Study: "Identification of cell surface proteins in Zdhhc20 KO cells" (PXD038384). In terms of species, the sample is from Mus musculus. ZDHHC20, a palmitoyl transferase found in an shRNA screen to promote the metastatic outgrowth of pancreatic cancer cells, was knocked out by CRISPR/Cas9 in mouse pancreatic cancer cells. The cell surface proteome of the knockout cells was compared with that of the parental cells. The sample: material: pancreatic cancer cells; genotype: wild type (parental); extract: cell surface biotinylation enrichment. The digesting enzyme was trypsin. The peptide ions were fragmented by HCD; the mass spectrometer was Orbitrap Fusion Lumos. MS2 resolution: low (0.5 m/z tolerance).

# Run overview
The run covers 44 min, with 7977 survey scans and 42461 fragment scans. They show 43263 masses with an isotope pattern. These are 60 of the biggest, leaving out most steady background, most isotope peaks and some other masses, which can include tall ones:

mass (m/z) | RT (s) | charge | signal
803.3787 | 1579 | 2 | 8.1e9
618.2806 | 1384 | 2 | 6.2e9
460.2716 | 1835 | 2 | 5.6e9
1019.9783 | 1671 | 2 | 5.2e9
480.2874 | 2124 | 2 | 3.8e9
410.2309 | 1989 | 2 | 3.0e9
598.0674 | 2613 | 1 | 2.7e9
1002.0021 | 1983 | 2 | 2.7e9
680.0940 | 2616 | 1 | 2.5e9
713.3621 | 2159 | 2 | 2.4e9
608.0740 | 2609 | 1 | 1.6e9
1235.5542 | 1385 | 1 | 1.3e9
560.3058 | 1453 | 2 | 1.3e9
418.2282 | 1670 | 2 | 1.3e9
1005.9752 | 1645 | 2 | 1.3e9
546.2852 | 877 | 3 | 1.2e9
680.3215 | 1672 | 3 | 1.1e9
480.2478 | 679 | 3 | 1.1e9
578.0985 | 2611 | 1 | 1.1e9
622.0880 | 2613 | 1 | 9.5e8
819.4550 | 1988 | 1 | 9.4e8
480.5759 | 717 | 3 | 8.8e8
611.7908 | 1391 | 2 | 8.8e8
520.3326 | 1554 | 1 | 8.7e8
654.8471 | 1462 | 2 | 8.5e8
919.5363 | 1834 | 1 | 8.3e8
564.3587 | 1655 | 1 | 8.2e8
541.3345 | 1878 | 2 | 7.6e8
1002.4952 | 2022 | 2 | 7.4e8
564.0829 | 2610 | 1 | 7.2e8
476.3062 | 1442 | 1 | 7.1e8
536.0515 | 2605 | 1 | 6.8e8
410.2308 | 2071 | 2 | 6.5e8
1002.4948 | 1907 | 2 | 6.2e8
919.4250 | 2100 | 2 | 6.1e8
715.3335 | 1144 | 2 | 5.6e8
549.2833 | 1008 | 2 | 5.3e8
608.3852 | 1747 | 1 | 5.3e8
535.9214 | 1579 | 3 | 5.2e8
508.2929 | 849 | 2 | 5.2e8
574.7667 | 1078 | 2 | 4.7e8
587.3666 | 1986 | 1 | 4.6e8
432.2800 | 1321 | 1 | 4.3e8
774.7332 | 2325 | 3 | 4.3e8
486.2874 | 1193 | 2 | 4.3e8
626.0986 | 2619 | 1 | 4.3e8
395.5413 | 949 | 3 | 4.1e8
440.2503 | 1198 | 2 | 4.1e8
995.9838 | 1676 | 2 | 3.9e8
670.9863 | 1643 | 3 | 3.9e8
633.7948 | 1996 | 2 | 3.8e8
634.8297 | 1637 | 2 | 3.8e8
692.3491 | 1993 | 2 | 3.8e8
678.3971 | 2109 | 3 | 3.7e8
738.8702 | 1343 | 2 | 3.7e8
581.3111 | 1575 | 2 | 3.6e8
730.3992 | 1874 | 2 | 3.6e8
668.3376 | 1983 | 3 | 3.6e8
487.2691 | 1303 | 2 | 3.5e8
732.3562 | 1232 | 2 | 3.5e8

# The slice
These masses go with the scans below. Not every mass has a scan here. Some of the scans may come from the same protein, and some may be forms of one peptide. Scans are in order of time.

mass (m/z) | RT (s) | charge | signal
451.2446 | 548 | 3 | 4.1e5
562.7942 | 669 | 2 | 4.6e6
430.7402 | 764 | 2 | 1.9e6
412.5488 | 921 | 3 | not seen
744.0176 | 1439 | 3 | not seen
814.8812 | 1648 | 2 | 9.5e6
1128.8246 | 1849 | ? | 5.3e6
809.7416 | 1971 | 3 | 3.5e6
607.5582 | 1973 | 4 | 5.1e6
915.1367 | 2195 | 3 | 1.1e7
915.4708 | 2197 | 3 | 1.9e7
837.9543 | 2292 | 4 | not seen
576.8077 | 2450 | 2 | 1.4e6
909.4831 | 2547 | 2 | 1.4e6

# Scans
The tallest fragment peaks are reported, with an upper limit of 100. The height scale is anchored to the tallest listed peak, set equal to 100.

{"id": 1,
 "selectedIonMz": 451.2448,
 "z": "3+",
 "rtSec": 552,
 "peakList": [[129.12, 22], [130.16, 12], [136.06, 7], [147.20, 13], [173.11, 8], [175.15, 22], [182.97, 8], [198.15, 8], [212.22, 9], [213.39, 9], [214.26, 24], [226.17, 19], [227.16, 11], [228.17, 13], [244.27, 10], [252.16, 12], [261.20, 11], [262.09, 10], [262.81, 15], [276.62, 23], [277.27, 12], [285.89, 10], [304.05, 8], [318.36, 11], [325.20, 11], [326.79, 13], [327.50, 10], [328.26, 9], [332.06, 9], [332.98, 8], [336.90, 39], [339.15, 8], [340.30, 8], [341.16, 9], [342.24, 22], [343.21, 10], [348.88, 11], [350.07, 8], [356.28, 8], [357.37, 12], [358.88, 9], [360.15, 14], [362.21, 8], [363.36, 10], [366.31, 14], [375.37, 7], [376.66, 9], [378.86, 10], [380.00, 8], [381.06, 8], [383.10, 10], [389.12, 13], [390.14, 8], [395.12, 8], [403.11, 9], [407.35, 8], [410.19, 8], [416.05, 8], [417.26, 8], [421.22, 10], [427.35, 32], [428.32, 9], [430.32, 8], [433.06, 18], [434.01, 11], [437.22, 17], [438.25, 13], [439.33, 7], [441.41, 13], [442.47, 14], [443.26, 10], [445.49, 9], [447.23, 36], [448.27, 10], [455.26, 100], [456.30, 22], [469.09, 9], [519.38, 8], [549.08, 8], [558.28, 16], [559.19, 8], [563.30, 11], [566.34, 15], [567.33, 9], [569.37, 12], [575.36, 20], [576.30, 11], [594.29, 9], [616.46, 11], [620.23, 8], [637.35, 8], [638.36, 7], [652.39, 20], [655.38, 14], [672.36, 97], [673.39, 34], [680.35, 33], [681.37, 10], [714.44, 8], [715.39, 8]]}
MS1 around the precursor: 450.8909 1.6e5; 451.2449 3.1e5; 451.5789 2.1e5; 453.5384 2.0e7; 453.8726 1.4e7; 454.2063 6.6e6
Marked peaks:
m/z 175.15: y1 +R
m/z 360.15: y3 +GQ
m/z 447.23: y4 +S
m/z 575.36: y5 +Q
m/z 672.36: y6 +P
m/z 336.90: y6 2+
m/z 228.17: b2 +AR
m/z 342.24: b3 +N
m/z 455.26: b4 +L
m/z 680.35: b6 +PQ
m/z 558.28: y5-NH3
m/z 325.20: b3-NH3
m/z 448.27: y4 13C
m/z 456.30: b4 13C
m/z 559.19: y5-NH3 13C
m/z 673.39: y6 13C
m/z 681.37: b6 13C
Matches: {"ARNLPQPQSGQR": 0.99}

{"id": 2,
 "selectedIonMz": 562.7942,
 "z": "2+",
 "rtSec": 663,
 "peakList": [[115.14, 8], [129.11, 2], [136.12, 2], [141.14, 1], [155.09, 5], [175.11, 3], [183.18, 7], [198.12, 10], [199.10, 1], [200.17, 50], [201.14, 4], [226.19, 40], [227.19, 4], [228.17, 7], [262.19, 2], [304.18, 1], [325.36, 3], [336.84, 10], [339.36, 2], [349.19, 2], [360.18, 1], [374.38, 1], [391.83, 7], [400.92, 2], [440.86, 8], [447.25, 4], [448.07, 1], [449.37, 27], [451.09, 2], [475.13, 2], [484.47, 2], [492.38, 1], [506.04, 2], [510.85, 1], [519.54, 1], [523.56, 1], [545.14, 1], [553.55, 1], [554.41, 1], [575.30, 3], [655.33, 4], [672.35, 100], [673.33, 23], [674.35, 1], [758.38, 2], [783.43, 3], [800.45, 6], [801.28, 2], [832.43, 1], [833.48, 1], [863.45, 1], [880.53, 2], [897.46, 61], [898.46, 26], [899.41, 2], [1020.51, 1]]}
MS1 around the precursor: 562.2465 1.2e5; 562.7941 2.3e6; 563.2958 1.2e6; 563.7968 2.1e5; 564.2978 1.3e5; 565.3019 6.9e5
Against scan 1, this peptide measures about 227.14 Da lighter. Recurring here: that scan's y1, y3, y4, y5, y6 and y6 2+. Moved by the same mass: that scan's b4 to 228.17 (b2 here).
Marked peaks:
m/z 175.11: y1 +R
m/z 360.18: y3 +GQ
m/z 447.25: y4 +S
m/z 575.30: y5 +Q
m/z 672.35: y6 +P
m/z 336.84: y6 2+
m/z 800.45: y7 +Q
m/z 897.46: y8 +P
m/z 449.37: y8 2+
m/z 228.17: b2 +NL
m/z 325.36: b3 +P
m/z 655.33: y6-NH3
m/z 783.43: y7-NH3
m/z 391.83: y7-H2O 2+
m/z 200.17: a2
m/z 448.07: y4 13C
m/z 673.33: y6 13C
m/z 801.28: y7 13C
m/z 898.46: y8 13C
Matches: {"NLPQPQSGQR": 0.99}

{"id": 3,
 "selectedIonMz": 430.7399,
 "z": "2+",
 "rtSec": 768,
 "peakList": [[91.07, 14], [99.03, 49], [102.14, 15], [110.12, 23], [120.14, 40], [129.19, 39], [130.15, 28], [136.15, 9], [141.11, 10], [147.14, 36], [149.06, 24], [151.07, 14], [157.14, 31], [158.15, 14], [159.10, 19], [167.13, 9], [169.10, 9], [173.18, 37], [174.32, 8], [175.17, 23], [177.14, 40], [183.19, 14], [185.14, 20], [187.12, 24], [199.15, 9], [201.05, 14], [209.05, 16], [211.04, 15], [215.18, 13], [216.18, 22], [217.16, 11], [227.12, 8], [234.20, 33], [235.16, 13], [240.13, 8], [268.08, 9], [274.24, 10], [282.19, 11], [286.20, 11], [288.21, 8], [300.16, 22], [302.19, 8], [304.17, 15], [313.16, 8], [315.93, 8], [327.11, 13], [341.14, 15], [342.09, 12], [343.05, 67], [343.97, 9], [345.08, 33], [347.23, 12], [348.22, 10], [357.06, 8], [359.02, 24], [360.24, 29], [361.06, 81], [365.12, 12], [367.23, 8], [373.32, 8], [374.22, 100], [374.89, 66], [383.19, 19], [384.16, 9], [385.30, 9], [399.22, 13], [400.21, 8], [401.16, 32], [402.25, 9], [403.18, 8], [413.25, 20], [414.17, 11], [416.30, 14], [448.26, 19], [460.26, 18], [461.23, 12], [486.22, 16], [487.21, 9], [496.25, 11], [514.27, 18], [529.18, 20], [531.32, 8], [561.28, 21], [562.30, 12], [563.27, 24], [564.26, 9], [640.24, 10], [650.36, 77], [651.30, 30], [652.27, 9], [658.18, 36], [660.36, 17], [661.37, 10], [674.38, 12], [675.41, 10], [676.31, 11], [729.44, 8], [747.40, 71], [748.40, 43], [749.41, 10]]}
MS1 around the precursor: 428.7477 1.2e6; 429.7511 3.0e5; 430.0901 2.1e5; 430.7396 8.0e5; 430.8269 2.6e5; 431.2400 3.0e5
Marked peaks:
m/z 147.14: y1 +K
m/z 234.20: y2 +S
m/z 347.23: y3 +L
m/z 448.26: y4 +T
m/z 563.27: y5 +D
m/z 650.36: y6 +S
m/z 747.40: y7 +P
m/z 374.22: y7 2+
m/z 413.25: b4
m/z 514.27: b5 +T
m/z 129.19: y1-H2O
m/z 729.44: y7-H2O
m/z 496.25: b5-H2O
m/z 183.19: a2
m/z 564.26: y5 13C
m/z 651.30: y6 13C
m/z 748.40: y7 13C
Matches: {"IPSDTLSK": 0.99}

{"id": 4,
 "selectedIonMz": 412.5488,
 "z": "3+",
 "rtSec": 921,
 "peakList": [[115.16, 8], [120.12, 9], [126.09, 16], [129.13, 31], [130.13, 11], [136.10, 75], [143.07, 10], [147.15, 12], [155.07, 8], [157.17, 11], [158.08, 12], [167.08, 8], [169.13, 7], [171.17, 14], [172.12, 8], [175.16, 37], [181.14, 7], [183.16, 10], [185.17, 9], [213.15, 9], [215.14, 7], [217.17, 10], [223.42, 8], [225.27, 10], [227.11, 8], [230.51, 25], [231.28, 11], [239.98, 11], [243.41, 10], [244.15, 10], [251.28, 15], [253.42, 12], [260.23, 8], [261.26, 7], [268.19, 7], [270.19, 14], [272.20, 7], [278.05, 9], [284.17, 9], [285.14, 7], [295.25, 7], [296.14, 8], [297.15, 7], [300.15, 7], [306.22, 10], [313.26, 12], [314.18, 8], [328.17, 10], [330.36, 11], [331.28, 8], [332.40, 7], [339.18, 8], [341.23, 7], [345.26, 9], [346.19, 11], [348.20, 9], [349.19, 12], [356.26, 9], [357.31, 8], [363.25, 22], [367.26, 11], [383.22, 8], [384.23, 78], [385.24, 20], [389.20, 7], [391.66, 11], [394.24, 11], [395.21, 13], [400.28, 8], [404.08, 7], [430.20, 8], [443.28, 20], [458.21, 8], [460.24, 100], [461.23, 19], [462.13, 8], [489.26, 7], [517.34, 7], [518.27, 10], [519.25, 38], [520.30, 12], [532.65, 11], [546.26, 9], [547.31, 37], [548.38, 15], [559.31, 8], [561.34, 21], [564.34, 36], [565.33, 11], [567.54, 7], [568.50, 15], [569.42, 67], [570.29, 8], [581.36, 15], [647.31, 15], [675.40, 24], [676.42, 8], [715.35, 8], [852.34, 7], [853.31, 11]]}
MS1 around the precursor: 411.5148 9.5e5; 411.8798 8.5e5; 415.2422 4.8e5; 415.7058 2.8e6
Marked peaks:
m/z 175.16: y1 +R
m/z 306.22: y2 +M
m/z 363.25: y3 +G
m/z 460.24: y4 +P
m/z 561.34: y5 +T
m/z 852.34: y7 +YQ
m/z 270.19: b2 +RL
m/z 384.23: b3 +N
m/z 547.31: b4 +Y
m/z 675.40: b5 +Q
m/z 157.17: y1-H2O
m/z 158.08: y1-NH3
m/z 346.19: y3-NH3
m/z 443.28: y4-NH3
m/z 272.20: y5-H2O 2+
m/z 367.26: b3-NH3
m/z 129.13: a1
m/z 356.26: a3
m/z 345.26: y6 2+ or y3-H2O
m/z 136.10: imm. Y
m/z 385.24: b3 13C
m/z 461.23: y4 13C
m/z 548.38: b4 13C
m/z 676.42: b5 13C
Matches: {"RLNYQTPGMR": 0.99}

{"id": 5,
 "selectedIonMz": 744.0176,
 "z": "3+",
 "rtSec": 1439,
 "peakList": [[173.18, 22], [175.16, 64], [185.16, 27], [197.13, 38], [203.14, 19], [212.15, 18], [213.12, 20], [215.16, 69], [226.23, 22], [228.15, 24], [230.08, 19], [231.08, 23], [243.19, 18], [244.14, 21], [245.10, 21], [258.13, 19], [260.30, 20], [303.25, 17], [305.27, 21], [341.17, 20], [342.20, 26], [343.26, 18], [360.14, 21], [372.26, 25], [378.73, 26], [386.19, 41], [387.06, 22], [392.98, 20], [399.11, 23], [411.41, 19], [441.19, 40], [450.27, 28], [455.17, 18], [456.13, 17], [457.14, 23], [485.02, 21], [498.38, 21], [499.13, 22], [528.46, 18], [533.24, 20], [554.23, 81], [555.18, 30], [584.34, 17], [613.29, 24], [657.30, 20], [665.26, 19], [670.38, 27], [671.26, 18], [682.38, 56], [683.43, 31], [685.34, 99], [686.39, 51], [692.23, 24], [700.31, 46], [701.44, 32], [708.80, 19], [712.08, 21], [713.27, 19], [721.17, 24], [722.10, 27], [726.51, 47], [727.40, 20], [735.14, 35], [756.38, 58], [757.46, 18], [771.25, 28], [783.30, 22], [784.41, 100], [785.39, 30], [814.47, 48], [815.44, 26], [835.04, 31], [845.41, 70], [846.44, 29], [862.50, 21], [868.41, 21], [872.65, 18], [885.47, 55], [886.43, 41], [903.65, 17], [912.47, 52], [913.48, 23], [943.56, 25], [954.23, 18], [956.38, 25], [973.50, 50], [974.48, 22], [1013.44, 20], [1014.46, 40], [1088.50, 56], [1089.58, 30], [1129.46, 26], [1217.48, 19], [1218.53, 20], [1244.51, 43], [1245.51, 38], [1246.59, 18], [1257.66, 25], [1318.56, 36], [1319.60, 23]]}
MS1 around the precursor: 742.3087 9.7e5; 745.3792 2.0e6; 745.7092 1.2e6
Marked peaks:
m/z 175.16: y1 +R
m/z 441.19: y3 +CY
m/z 554.23: y4 +L
m/z 682.38: y5 +Q
m/z 845.41: y6 +Y
m/z 973.50: y7 +Q
m/z 1088.50: y8 +D
m/z 1217.48: y9 +E
m/z 1318.56: y10 +T
m/z 230.08: b2 +TQ
m/z 386.19: b3 +R
m/z 685.34: b6 +PAM
m/z 784.41: b7 +V
m/z 392.98: b7 2+
m/z 912.47: b8 +Q
m/z 1013.44: b9 +T
m/z 1257.66: b11 +ED
m/z 212.15: b2-H2O
m/z 213.12: b2-NH3
m/z 498.38: b9-H2O 2+
m/z 555.18: y4 13C
m/z 683.43: y5 13C
m/z 686.39: b6 13C
m/z 785.39: b7 13C
m/z 846.44: y6 13C
m/z 913.48: b8 13C
m/z 974.48: y7 13C
m/z 1089.58: y8 13C
m/z 1319.60: y10 13C
Matches: {"TQRPAMVQTEDQYQLCYR": 0.99}

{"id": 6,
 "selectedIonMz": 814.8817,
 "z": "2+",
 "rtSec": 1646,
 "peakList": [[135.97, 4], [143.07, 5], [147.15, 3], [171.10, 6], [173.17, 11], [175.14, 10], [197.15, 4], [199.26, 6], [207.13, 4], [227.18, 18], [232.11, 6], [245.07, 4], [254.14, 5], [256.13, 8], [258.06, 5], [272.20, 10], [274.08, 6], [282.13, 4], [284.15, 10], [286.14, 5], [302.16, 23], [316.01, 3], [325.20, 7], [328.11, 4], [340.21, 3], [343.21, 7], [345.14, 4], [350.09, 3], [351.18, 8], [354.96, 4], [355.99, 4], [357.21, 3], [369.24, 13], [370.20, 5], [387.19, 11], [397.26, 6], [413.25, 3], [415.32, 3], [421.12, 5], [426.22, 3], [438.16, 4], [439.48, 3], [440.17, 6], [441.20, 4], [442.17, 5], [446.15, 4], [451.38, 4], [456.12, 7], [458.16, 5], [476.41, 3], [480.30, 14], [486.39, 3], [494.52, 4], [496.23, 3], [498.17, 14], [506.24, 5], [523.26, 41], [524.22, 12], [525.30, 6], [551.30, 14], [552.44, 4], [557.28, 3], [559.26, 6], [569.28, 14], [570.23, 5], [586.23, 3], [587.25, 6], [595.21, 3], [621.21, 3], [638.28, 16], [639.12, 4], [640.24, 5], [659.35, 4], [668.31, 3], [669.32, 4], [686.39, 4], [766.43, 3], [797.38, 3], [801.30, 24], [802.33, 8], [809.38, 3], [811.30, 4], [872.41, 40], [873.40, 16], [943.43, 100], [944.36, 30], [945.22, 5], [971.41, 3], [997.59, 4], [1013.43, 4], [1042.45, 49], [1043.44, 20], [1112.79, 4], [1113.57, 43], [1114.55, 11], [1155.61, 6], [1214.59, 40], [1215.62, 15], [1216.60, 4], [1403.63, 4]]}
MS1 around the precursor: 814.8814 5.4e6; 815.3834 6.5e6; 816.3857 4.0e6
Marked peaks:
m/z 175.14: y1 +R
m/z 232.11: y2 +G
m/z 523.26: y4 +YQ
m/z 638.28: y5 +D
m/z 801.30: y6 +Y
m/z 872.41: y7 +A
m/z 943.43: y8 +A
m/z 1042.45: y9 +V
m/z 1113.57: y10 +A
m/z 557.28: y10 2+
m/z 1214.59: y11 +T
m/z 245.07: b2 +ED
m/z 302.16: b3 +G
m/z 415.32: b4 +L
m/z 587.25: b6 +TA
m/z 686.39: b7 +V
m/z 343.21: y3-NH3
m/z 506.24: y4-NH3
m/z 227.18: b2-H2O
m/z 284.15: b3-H2O
m/z 397.26: b4-H2O
m/z 498.17: b5-H2O
m/z 569.28: b6-H2O
m/z 668.31: b7-H2O
m/z 274.08: a3
m/z 387.19: a4
m/z 559.26: a6
m/z 524.22: y4 13C
m/z 570.23: b6-H2O 13C
m/z 639.12: y5 13C
m/z 802.33: y6 13C
m/z 873.40: y7 13C
m/z 944.36: y8 13C
m/z 1043.44: y9 13C
m/z 1114.55: y10 13C
m/z 1215.62: y11 13C
Matches: {"EDGLTAVAAYDYQGR": 0.99}

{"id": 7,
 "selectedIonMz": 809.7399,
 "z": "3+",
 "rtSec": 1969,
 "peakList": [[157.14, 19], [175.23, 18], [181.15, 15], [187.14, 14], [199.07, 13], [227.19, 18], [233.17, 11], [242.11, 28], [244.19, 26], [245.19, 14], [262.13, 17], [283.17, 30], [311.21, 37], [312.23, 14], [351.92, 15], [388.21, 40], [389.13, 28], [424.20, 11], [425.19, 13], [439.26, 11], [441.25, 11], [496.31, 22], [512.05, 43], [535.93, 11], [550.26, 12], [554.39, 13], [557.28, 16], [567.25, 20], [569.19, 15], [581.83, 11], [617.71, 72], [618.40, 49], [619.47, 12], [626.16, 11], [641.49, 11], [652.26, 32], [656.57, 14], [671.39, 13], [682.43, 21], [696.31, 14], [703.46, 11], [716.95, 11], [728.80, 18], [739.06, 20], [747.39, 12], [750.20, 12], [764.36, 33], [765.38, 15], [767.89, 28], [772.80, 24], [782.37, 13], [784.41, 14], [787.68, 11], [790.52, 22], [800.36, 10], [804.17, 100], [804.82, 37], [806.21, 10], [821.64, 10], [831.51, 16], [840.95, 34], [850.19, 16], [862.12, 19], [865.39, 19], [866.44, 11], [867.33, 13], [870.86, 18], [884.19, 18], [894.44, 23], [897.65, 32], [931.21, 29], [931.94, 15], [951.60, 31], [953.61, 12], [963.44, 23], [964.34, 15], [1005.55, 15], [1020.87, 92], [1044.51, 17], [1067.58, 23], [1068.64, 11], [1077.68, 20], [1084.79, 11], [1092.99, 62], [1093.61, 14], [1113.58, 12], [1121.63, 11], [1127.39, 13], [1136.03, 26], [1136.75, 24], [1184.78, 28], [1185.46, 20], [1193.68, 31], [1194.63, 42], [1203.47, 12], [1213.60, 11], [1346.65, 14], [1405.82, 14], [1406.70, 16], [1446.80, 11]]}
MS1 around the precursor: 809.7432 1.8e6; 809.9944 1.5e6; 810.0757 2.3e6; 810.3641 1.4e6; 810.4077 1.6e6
Marked peaks:
m/z 175.23: y1 +R
m/z 388.21: y3 +NV
m/z 747.39: y6 +IMD
m/z 894.44: y7 +F
m/z 951.60: y8 +G
m/z 1193.68: y10 +EI
m/z 1405.82: y12 +PD
m/z 703.46: y12 2+
m/z 931.21: y16 2+
m/z 1092.99: y19 2+ +PPE
m/z 1136.03: y20 2+ +S
m/z 244.19: b2 +RS
m/z 567.25: b5 +PPE
m/z 617.71: b11 2+
m/z 682.43: b12 2+ +E
m/z 739.06: b13 2+ +I
m/z 840.95: b15 2+ +GF
m/z 897.65: b16 2+ +I
m/z 1020.87: b18 2+ +MD
m/z 1077.68: b19 2+ +N
m/z 157.14: y1-H2O
m/z 227.19: b2-NH3
m/z 1005.55: b9-NH3
m/z 512.05: b9 2+ or b14 3+
m/z 1127.39: b20 2+ or y20-H2O 2+
m/z 804.17: precursor-H2O 3+
Matches: {"RSPPELGERPDEIGFIMDNVR": 0.99}

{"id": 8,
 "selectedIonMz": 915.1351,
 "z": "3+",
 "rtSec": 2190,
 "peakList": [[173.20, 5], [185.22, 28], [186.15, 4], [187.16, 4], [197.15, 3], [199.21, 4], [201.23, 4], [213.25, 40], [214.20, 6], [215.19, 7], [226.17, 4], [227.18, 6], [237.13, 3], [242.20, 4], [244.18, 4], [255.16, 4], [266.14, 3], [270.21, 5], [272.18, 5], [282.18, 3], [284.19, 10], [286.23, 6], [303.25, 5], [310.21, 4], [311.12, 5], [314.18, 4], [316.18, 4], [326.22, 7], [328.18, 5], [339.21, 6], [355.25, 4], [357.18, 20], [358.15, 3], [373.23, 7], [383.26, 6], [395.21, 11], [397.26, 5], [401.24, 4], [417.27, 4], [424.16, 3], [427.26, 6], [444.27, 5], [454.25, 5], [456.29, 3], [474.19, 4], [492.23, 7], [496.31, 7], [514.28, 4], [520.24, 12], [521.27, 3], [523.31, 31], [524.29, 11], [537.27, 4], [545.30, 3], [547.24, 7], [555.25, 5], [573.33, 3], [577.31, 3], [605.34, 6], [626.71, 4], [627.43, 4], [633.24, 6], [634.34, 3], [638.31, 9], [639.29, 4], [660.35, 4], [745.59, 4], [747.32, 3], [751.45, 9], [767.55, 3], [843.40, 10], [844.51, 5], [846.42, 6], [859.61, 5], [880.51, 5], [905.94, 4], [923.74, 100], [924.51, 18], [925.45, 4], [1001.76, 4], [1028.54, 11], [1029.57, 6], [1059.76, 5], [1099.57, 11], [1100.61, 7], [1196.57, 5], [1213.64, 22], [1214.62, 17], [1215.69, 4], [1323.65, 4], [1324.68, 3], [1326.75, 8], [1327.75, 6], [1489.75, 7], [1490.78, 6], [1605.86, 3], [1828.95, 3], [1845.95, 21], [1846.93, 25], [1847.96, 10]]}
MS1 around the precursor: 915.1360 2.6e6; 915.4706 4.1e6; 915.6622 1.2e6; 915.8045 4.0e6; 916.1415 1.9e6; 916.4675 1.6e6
Marked peaks:
m/z 303.25: y2 +RK
m/z 523.31: y4 +GY
m/z 638.31: y5 +D
m/z 751.45: y6 +I
m/z 1028.54: y8 +NY
m/z 1099.57: y9 +A
m/z 1213.64: y10 +N
m/z 1326.75: y11 +I
m/z 1489.75: y12 +Y
m/z 745.59: y12 2+
m/z 846.42: y14 2+ +SD
m/z 1845.95: y16 +PG
m/z 923.74: y16 2+
m/z 1001.76: y18 2+ +GV
m/z 213.25: b2 +VL
m/z 326.22: b3 +L
m/z 427.26: b4 +T
m/z 514.28: b5 +S
m/z 627.43: b6 +I
m/z 286.23: y2-NH3
m/z 1196.57: y10-NH3
m/z 496.31: b5-H2O
m/z 880.51: b9-H2O
m/z 185.22: a2
m/z 524.29: y4 13C
m/z 639.29: y5 13C
m/z 1029.57: y8 13C
m/z 1100.61: y9 13C
m/z 1214.62: y10 13C
m/z 1327.75: y11 13C
m/z 1490.78: y12 13C
m/z 1846.93: y16 13C
Matches: {"VLLTSIDGVPGSDYINANYIDGYRK": 0.99}

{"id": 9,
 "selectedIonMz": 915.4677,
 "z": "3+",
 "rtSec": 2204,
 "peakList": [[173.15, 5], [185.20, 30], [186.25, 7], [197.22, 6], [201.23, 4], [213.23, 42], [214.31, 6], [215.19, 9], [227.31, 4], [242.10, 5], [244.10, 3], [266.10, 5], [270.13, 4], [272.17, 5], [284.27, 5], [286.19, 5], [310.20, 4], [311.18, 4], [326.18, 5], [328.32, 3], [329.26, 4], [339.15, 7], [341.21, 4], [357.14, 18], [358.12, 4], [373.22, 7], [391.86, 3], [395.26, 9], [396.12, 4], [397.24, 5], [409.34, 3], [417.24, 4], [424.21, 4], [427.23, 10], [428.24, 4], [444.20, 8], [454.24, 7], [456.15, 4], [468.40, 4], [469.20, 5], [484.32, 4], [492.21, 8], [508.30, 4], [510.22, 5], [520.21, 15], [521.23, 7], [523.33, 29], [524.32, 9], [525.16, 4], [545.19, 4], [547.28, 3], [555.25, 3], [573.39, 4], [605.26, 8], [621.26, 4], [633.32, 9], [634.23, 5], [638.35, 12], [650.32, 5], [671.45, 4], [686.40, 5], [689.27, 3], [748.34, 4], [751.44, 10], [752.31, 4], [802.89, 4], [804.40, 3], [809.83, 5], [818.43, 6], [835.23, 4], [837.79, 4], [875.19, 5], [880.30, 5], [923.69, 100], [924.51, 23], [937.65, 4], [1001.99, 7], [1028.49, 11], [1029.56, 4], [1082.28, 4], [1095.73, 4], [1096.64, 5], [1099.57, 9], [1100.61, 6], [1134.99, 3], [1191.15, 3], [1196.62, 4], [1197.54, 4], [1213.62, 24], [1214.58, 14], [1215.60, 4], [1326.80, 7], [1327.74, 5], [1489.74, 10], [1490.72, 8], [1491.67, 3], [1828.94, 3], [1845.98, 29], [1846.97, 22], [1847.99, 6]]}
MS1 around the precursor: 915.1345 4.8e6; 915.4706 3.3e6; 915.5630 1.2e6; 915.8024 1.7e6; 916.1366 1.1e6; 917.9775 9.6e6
Compared with scan 8, the neutral mass is about 1.00 Da heavier. Shared peaks include scan 8's b4, y4, y5, y6, y8, y9, y16 2+ and y18 2+.
Marked peaks:
m/z 523.33: y4
m/z 638.35: y5 +D
m/z 751.44: y6 +I
m/z 1028.49: y8 +NY
m/z 1099.57: y9 +A
m/z 1214.58: y10 +N(+0.98)
m/z 923.69: y16 2+
m/z 1001.99: y18 2+ +GV
m/z 213.23: b2 +VL
m/z 326.18: b3 +L
m/z 427.23: b4 +T
m/z 286.19: y2-NH3
m/z 1196.62: y10-H2O
m/z 409.34: b4-H2O
m/z 185.20: a2
m/z 428.24: b4 13C
m/z 524.32: y4 13C
m/z 752.31: y6 13C
m/z 1029.56: y8 13C
m/z 1100.61: y9 13C
m/z 1215.60: y10 13C
Matches: {"VLLTSIDGVPGSDYIN(+0.98)ANYIDGYRK": 0.55, "VLLTSIDGVPGSDYINANYIDGYRK via the M+1 peak": 0.20, "VLLTSIDGVPGSDYINAN(+0.98)YIDGYRK": 0.10}

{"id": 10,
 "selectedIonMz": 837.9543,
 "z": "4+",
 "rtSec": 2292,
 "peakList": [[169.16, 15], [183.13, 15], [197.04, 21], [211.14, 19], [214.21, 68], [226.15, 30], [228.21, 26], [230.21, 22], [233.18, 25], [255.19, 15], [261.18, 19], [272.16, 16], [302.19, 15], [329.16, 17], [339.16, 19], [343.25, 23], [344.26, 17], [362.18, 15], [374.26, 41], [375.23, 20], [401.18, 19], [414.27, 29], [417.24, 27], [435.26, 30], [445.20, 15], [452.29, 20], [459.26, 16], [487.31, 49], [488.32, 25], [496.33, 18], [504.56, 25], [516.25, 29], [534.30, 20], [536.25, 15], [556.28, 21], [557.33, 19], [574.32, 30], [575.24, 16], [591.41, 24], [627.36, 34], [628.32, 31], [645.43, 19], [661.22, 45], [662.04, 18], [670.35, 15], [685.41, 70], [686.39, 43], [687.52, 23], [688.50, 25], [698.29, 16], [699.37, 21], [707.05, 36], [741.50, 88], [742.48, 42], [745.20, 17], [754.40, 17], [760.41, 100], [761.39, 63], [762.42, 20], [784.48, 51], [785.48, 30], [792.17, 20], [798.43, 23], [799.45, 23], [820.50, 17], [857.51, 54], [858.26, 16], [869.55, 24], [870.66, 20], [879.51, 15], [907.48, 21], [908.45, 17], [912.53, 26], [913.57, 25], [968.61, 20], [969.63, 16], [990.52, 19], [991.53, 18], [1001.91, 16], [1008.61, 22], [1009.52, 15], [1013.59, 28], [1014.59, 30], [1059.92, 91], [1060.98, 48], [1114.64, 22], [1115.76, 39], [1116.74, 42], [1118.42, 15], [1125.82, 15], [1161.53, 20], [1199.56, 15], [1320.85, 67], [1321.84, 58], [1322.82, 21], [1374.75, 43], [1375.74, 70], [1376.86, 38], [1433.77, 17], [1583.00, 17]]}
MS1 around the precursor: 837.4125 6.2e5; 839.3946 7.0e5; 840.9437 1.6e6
Marked peaks:
m/z 741.50: y7
m/z 869.55: y8 +K
m/z 968.61: y9 +V
m/z 1320.85: y13
m/z 661.22: y13 2+
m/z 1583.00: y15 +YV
m/z 792.17: y15 2+
m/z 1059.92: y20 2+
m/z 707.05: y20 3+
m/z 857.51: y24 3+
m/z 214.21: b2 +VN
m/z 1014.59: b18 2+
m/z 228.21: y2-H2O
m/z 197.04: b2-NH3
m/z 414.27: b4-H2O
m/z 858.26: b8-H2O
m/z 742.48: y7 13C
m/z 1321.84: y13 13C
Matches: {"VNMSEDCPQILPSTHIYVPVGVVKPITLAAR via the M+1 peak": 0.90}

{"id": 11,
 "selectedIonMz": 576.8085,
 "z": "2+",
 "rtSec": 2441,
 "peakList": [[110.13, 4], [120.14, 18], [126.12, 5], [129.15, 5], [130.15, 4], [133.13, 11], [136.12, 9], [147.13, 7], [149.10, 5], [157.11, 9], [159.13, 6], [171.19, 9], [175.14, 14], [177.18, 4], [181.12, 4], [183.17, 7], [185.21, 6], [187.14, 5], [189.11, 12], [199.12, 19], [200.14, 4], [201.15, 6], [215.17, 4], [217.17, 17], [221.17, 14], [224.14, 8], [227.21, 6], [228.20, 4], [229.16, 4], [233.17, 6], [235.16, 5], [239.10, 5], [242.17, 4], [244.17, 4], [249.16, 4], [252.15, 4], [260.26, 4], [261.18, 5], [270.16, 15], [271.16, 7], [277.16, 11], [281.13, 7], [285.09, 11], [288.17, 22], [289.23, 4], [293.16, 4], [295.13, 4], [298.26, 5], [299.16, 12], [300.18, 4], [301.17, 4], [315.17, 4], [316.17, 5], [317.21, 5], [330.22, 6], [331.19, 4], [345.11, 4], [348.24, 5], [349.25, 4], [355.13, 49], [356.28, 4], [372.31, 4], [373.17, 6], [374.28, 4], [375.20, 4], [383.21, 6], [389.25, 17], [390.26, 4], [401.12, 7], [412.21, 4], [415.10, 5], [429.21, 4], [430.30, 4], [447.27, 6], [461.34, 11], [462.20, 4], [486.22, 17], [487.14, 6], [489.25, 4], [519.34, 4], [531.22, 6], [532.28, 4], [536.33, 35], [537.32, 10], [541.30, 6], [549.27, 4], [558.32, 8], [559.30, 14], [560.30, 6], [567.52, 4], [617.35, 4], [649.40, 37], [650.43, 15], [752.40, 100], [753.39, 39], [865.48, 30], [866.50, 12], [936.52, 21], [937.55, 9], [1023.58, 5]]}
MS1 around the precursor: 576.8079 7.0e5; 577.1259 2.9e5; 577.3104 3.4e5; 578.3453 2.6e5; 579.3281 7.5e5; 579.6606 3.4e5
Marked peaks:
m/z 175.14: y1 +R
m/z 389.25: y3 +TL
m/z 536.33: y4 +F
m/z 649.40: y5 +L
m/z 752.40: y6 +C
m/z 865.48: y7 +L
m/z 936.52: y8 +A
m/z 1023.58: y9 +S
m/z 217.17: b2 +ES
m/z 401.12: b4 +AL
m/z 617.35: b6 +CL
m/z 157.11: y1-H2O
m/z 519.34: y4-NH3
m/z 199.12: b2-H2O
m/z 383.21: b4-H2O
m/z 486.22: b5-H2O
m/z 189.11: a2
m/z 373.17: a4
m/z 270.16: b3-H2O or y2-H2O
m/z 288.17: b3 or y2
m/z 120.14: imm. F
m/z 390.26: y3 13C
m/z 487.14: b5-H2O 13C
m/z 537.32: y4 13C
m/z 650.43: y5 13C
m/z 753.39: y6 13C
m/z 866.50: y7 13C
m/z 937.55: y8 13C
Matches: {"ESALCLFTLR": 0.99}

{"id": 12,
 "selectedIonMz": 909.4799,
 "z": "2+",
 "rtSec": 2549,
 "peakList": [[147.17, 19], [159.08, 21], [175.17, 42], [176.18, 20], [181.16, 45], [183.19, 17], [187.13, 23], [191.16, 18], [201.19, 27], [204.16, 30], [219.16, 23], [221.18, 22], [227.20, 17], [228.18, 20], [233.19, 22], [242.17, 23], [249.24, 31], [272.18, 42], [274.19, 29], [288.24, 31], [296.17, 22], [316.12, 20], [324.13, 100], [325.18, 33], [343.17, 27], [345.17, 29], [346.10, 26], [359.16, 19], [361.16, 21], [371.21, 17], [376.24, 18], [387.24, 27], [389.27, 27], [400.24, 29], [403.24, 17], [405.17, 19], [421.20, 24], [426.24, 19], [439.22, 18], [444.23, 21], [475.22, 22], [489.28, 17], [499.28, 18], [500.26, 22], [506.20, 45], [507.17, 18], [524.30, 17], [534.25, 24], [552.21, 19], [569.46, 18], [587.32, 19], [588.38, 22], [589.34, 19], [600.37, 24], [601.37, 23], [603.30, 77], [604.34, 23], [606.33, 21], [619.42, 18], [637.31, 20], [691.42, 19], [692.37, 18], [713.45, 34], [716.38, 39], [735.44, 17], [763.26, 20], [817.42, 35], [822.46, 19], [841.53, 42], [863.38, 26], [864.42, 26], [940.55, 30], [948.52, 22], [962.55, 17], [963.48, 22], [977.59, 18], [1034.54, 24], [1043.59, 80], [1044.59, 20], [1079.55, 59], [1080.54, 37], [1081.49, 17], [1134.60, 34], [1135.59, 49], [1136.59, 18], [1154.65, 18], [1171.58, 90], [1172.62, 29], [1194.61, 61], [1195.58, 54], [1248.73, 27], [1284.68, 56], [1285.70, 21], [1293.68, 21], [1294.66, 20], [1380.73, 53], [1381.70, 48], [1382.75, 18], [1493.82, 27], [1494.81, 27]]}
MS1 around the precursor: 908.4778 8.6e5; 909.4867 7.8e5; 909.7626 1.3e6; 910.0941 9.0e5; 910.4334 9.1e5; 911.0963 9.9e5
Marked peaks:
m/z 175.17: y1 +R
m/z 272.18: y2 +P
m/z 400.24: y3 +Q
m/z 499.28: y4 +V
m/z 600.37: y5 +T
m/z 713.45: y6 +L
m/z 841.53: y7 +Q
m/z 940.55: y8 +V
m/z 1043.59: y9 +C
m/z 1171.58: y10 +Q
m/z 1284.68: y11 +L
m/z 219.16: b2 +FA
m/z 421.20: b4 +SD
m/z 534.25: b5 +L
m/z 977.59: b9
m/z 1154.65: y10-NH3
m/z 201.19: b2-H2O
m/z 288.24: b3-H2O
m/z 403.24: b4-H2O
m/z 191.16: a2
m/z 619.42: a6
m/z 1044.59: y9 13C
m/z 1172.62: y10 13C
m/z 1285.70: y11 13C
Matches: {"FASDLLQCVQLTVQPR": 0.99}

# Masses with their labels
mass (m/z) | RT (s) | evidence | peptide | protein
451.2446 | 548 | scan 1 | ARNLPQPQSGQR | Plxna1 (or a close relative)
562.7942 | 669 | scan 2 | NLPQPQSGQR | Plxna1 (or a close relative)
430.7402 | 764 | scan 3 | IPSDTLSK | Plxna1
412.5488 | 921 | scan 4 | RLNYQTPGMR | Ptprf
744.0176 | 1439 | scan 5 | TQRPAMVQTEDQYQLCYR | Ptprf
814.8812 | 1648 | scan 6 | EDGLTAVAAYDYQGR | Plxna1
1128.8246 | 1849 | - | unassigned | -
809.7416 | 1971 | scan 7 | RSPPELGERPDEIGFIMDNVR | Plxna1
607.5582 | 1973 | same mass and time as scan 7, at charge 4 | RSPPELGERPDEIGFIMDNVR | Plxna1
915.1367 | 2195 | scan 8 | VLLTSIDGVPGSDYINANYIDGYRK | Ptprf
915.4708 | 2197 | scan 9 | VLLTSIDGVPGSDYIN(+0.98)ANYIDGYRK (modification uncertain) | Ptprf
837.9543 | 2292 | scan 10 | VNMSEDCPQILPSTHIYVPVGVVKPITLAAR via the M+1 peak | Plxna1
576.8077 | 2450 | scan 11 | ESALCLFTLR | Plxna1
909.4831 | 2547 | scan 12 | FASDLLQCVQLTVQPR | Plxna1

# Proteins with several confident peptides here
- Scans 1, 2, 3, 6, 7, 10, 11 and 12: 8 peptides of Plexin-A1 (Plxna1, P70206). These scans cover residues 229-236, 352-361, 429-443, 554-569, 698-738 and 1112-1132 of its 1894 residues. 2 of the peptides could also come from a close relative.
- Scans 4, 5, 8 and 9: 3 peptides of Receptor-type tyrosine-protein phosphatase F (Ptprf, A2A8L5). These scans cover residues 1309-1318, 1383-1407 and 1867-1884 of its 1898 residues.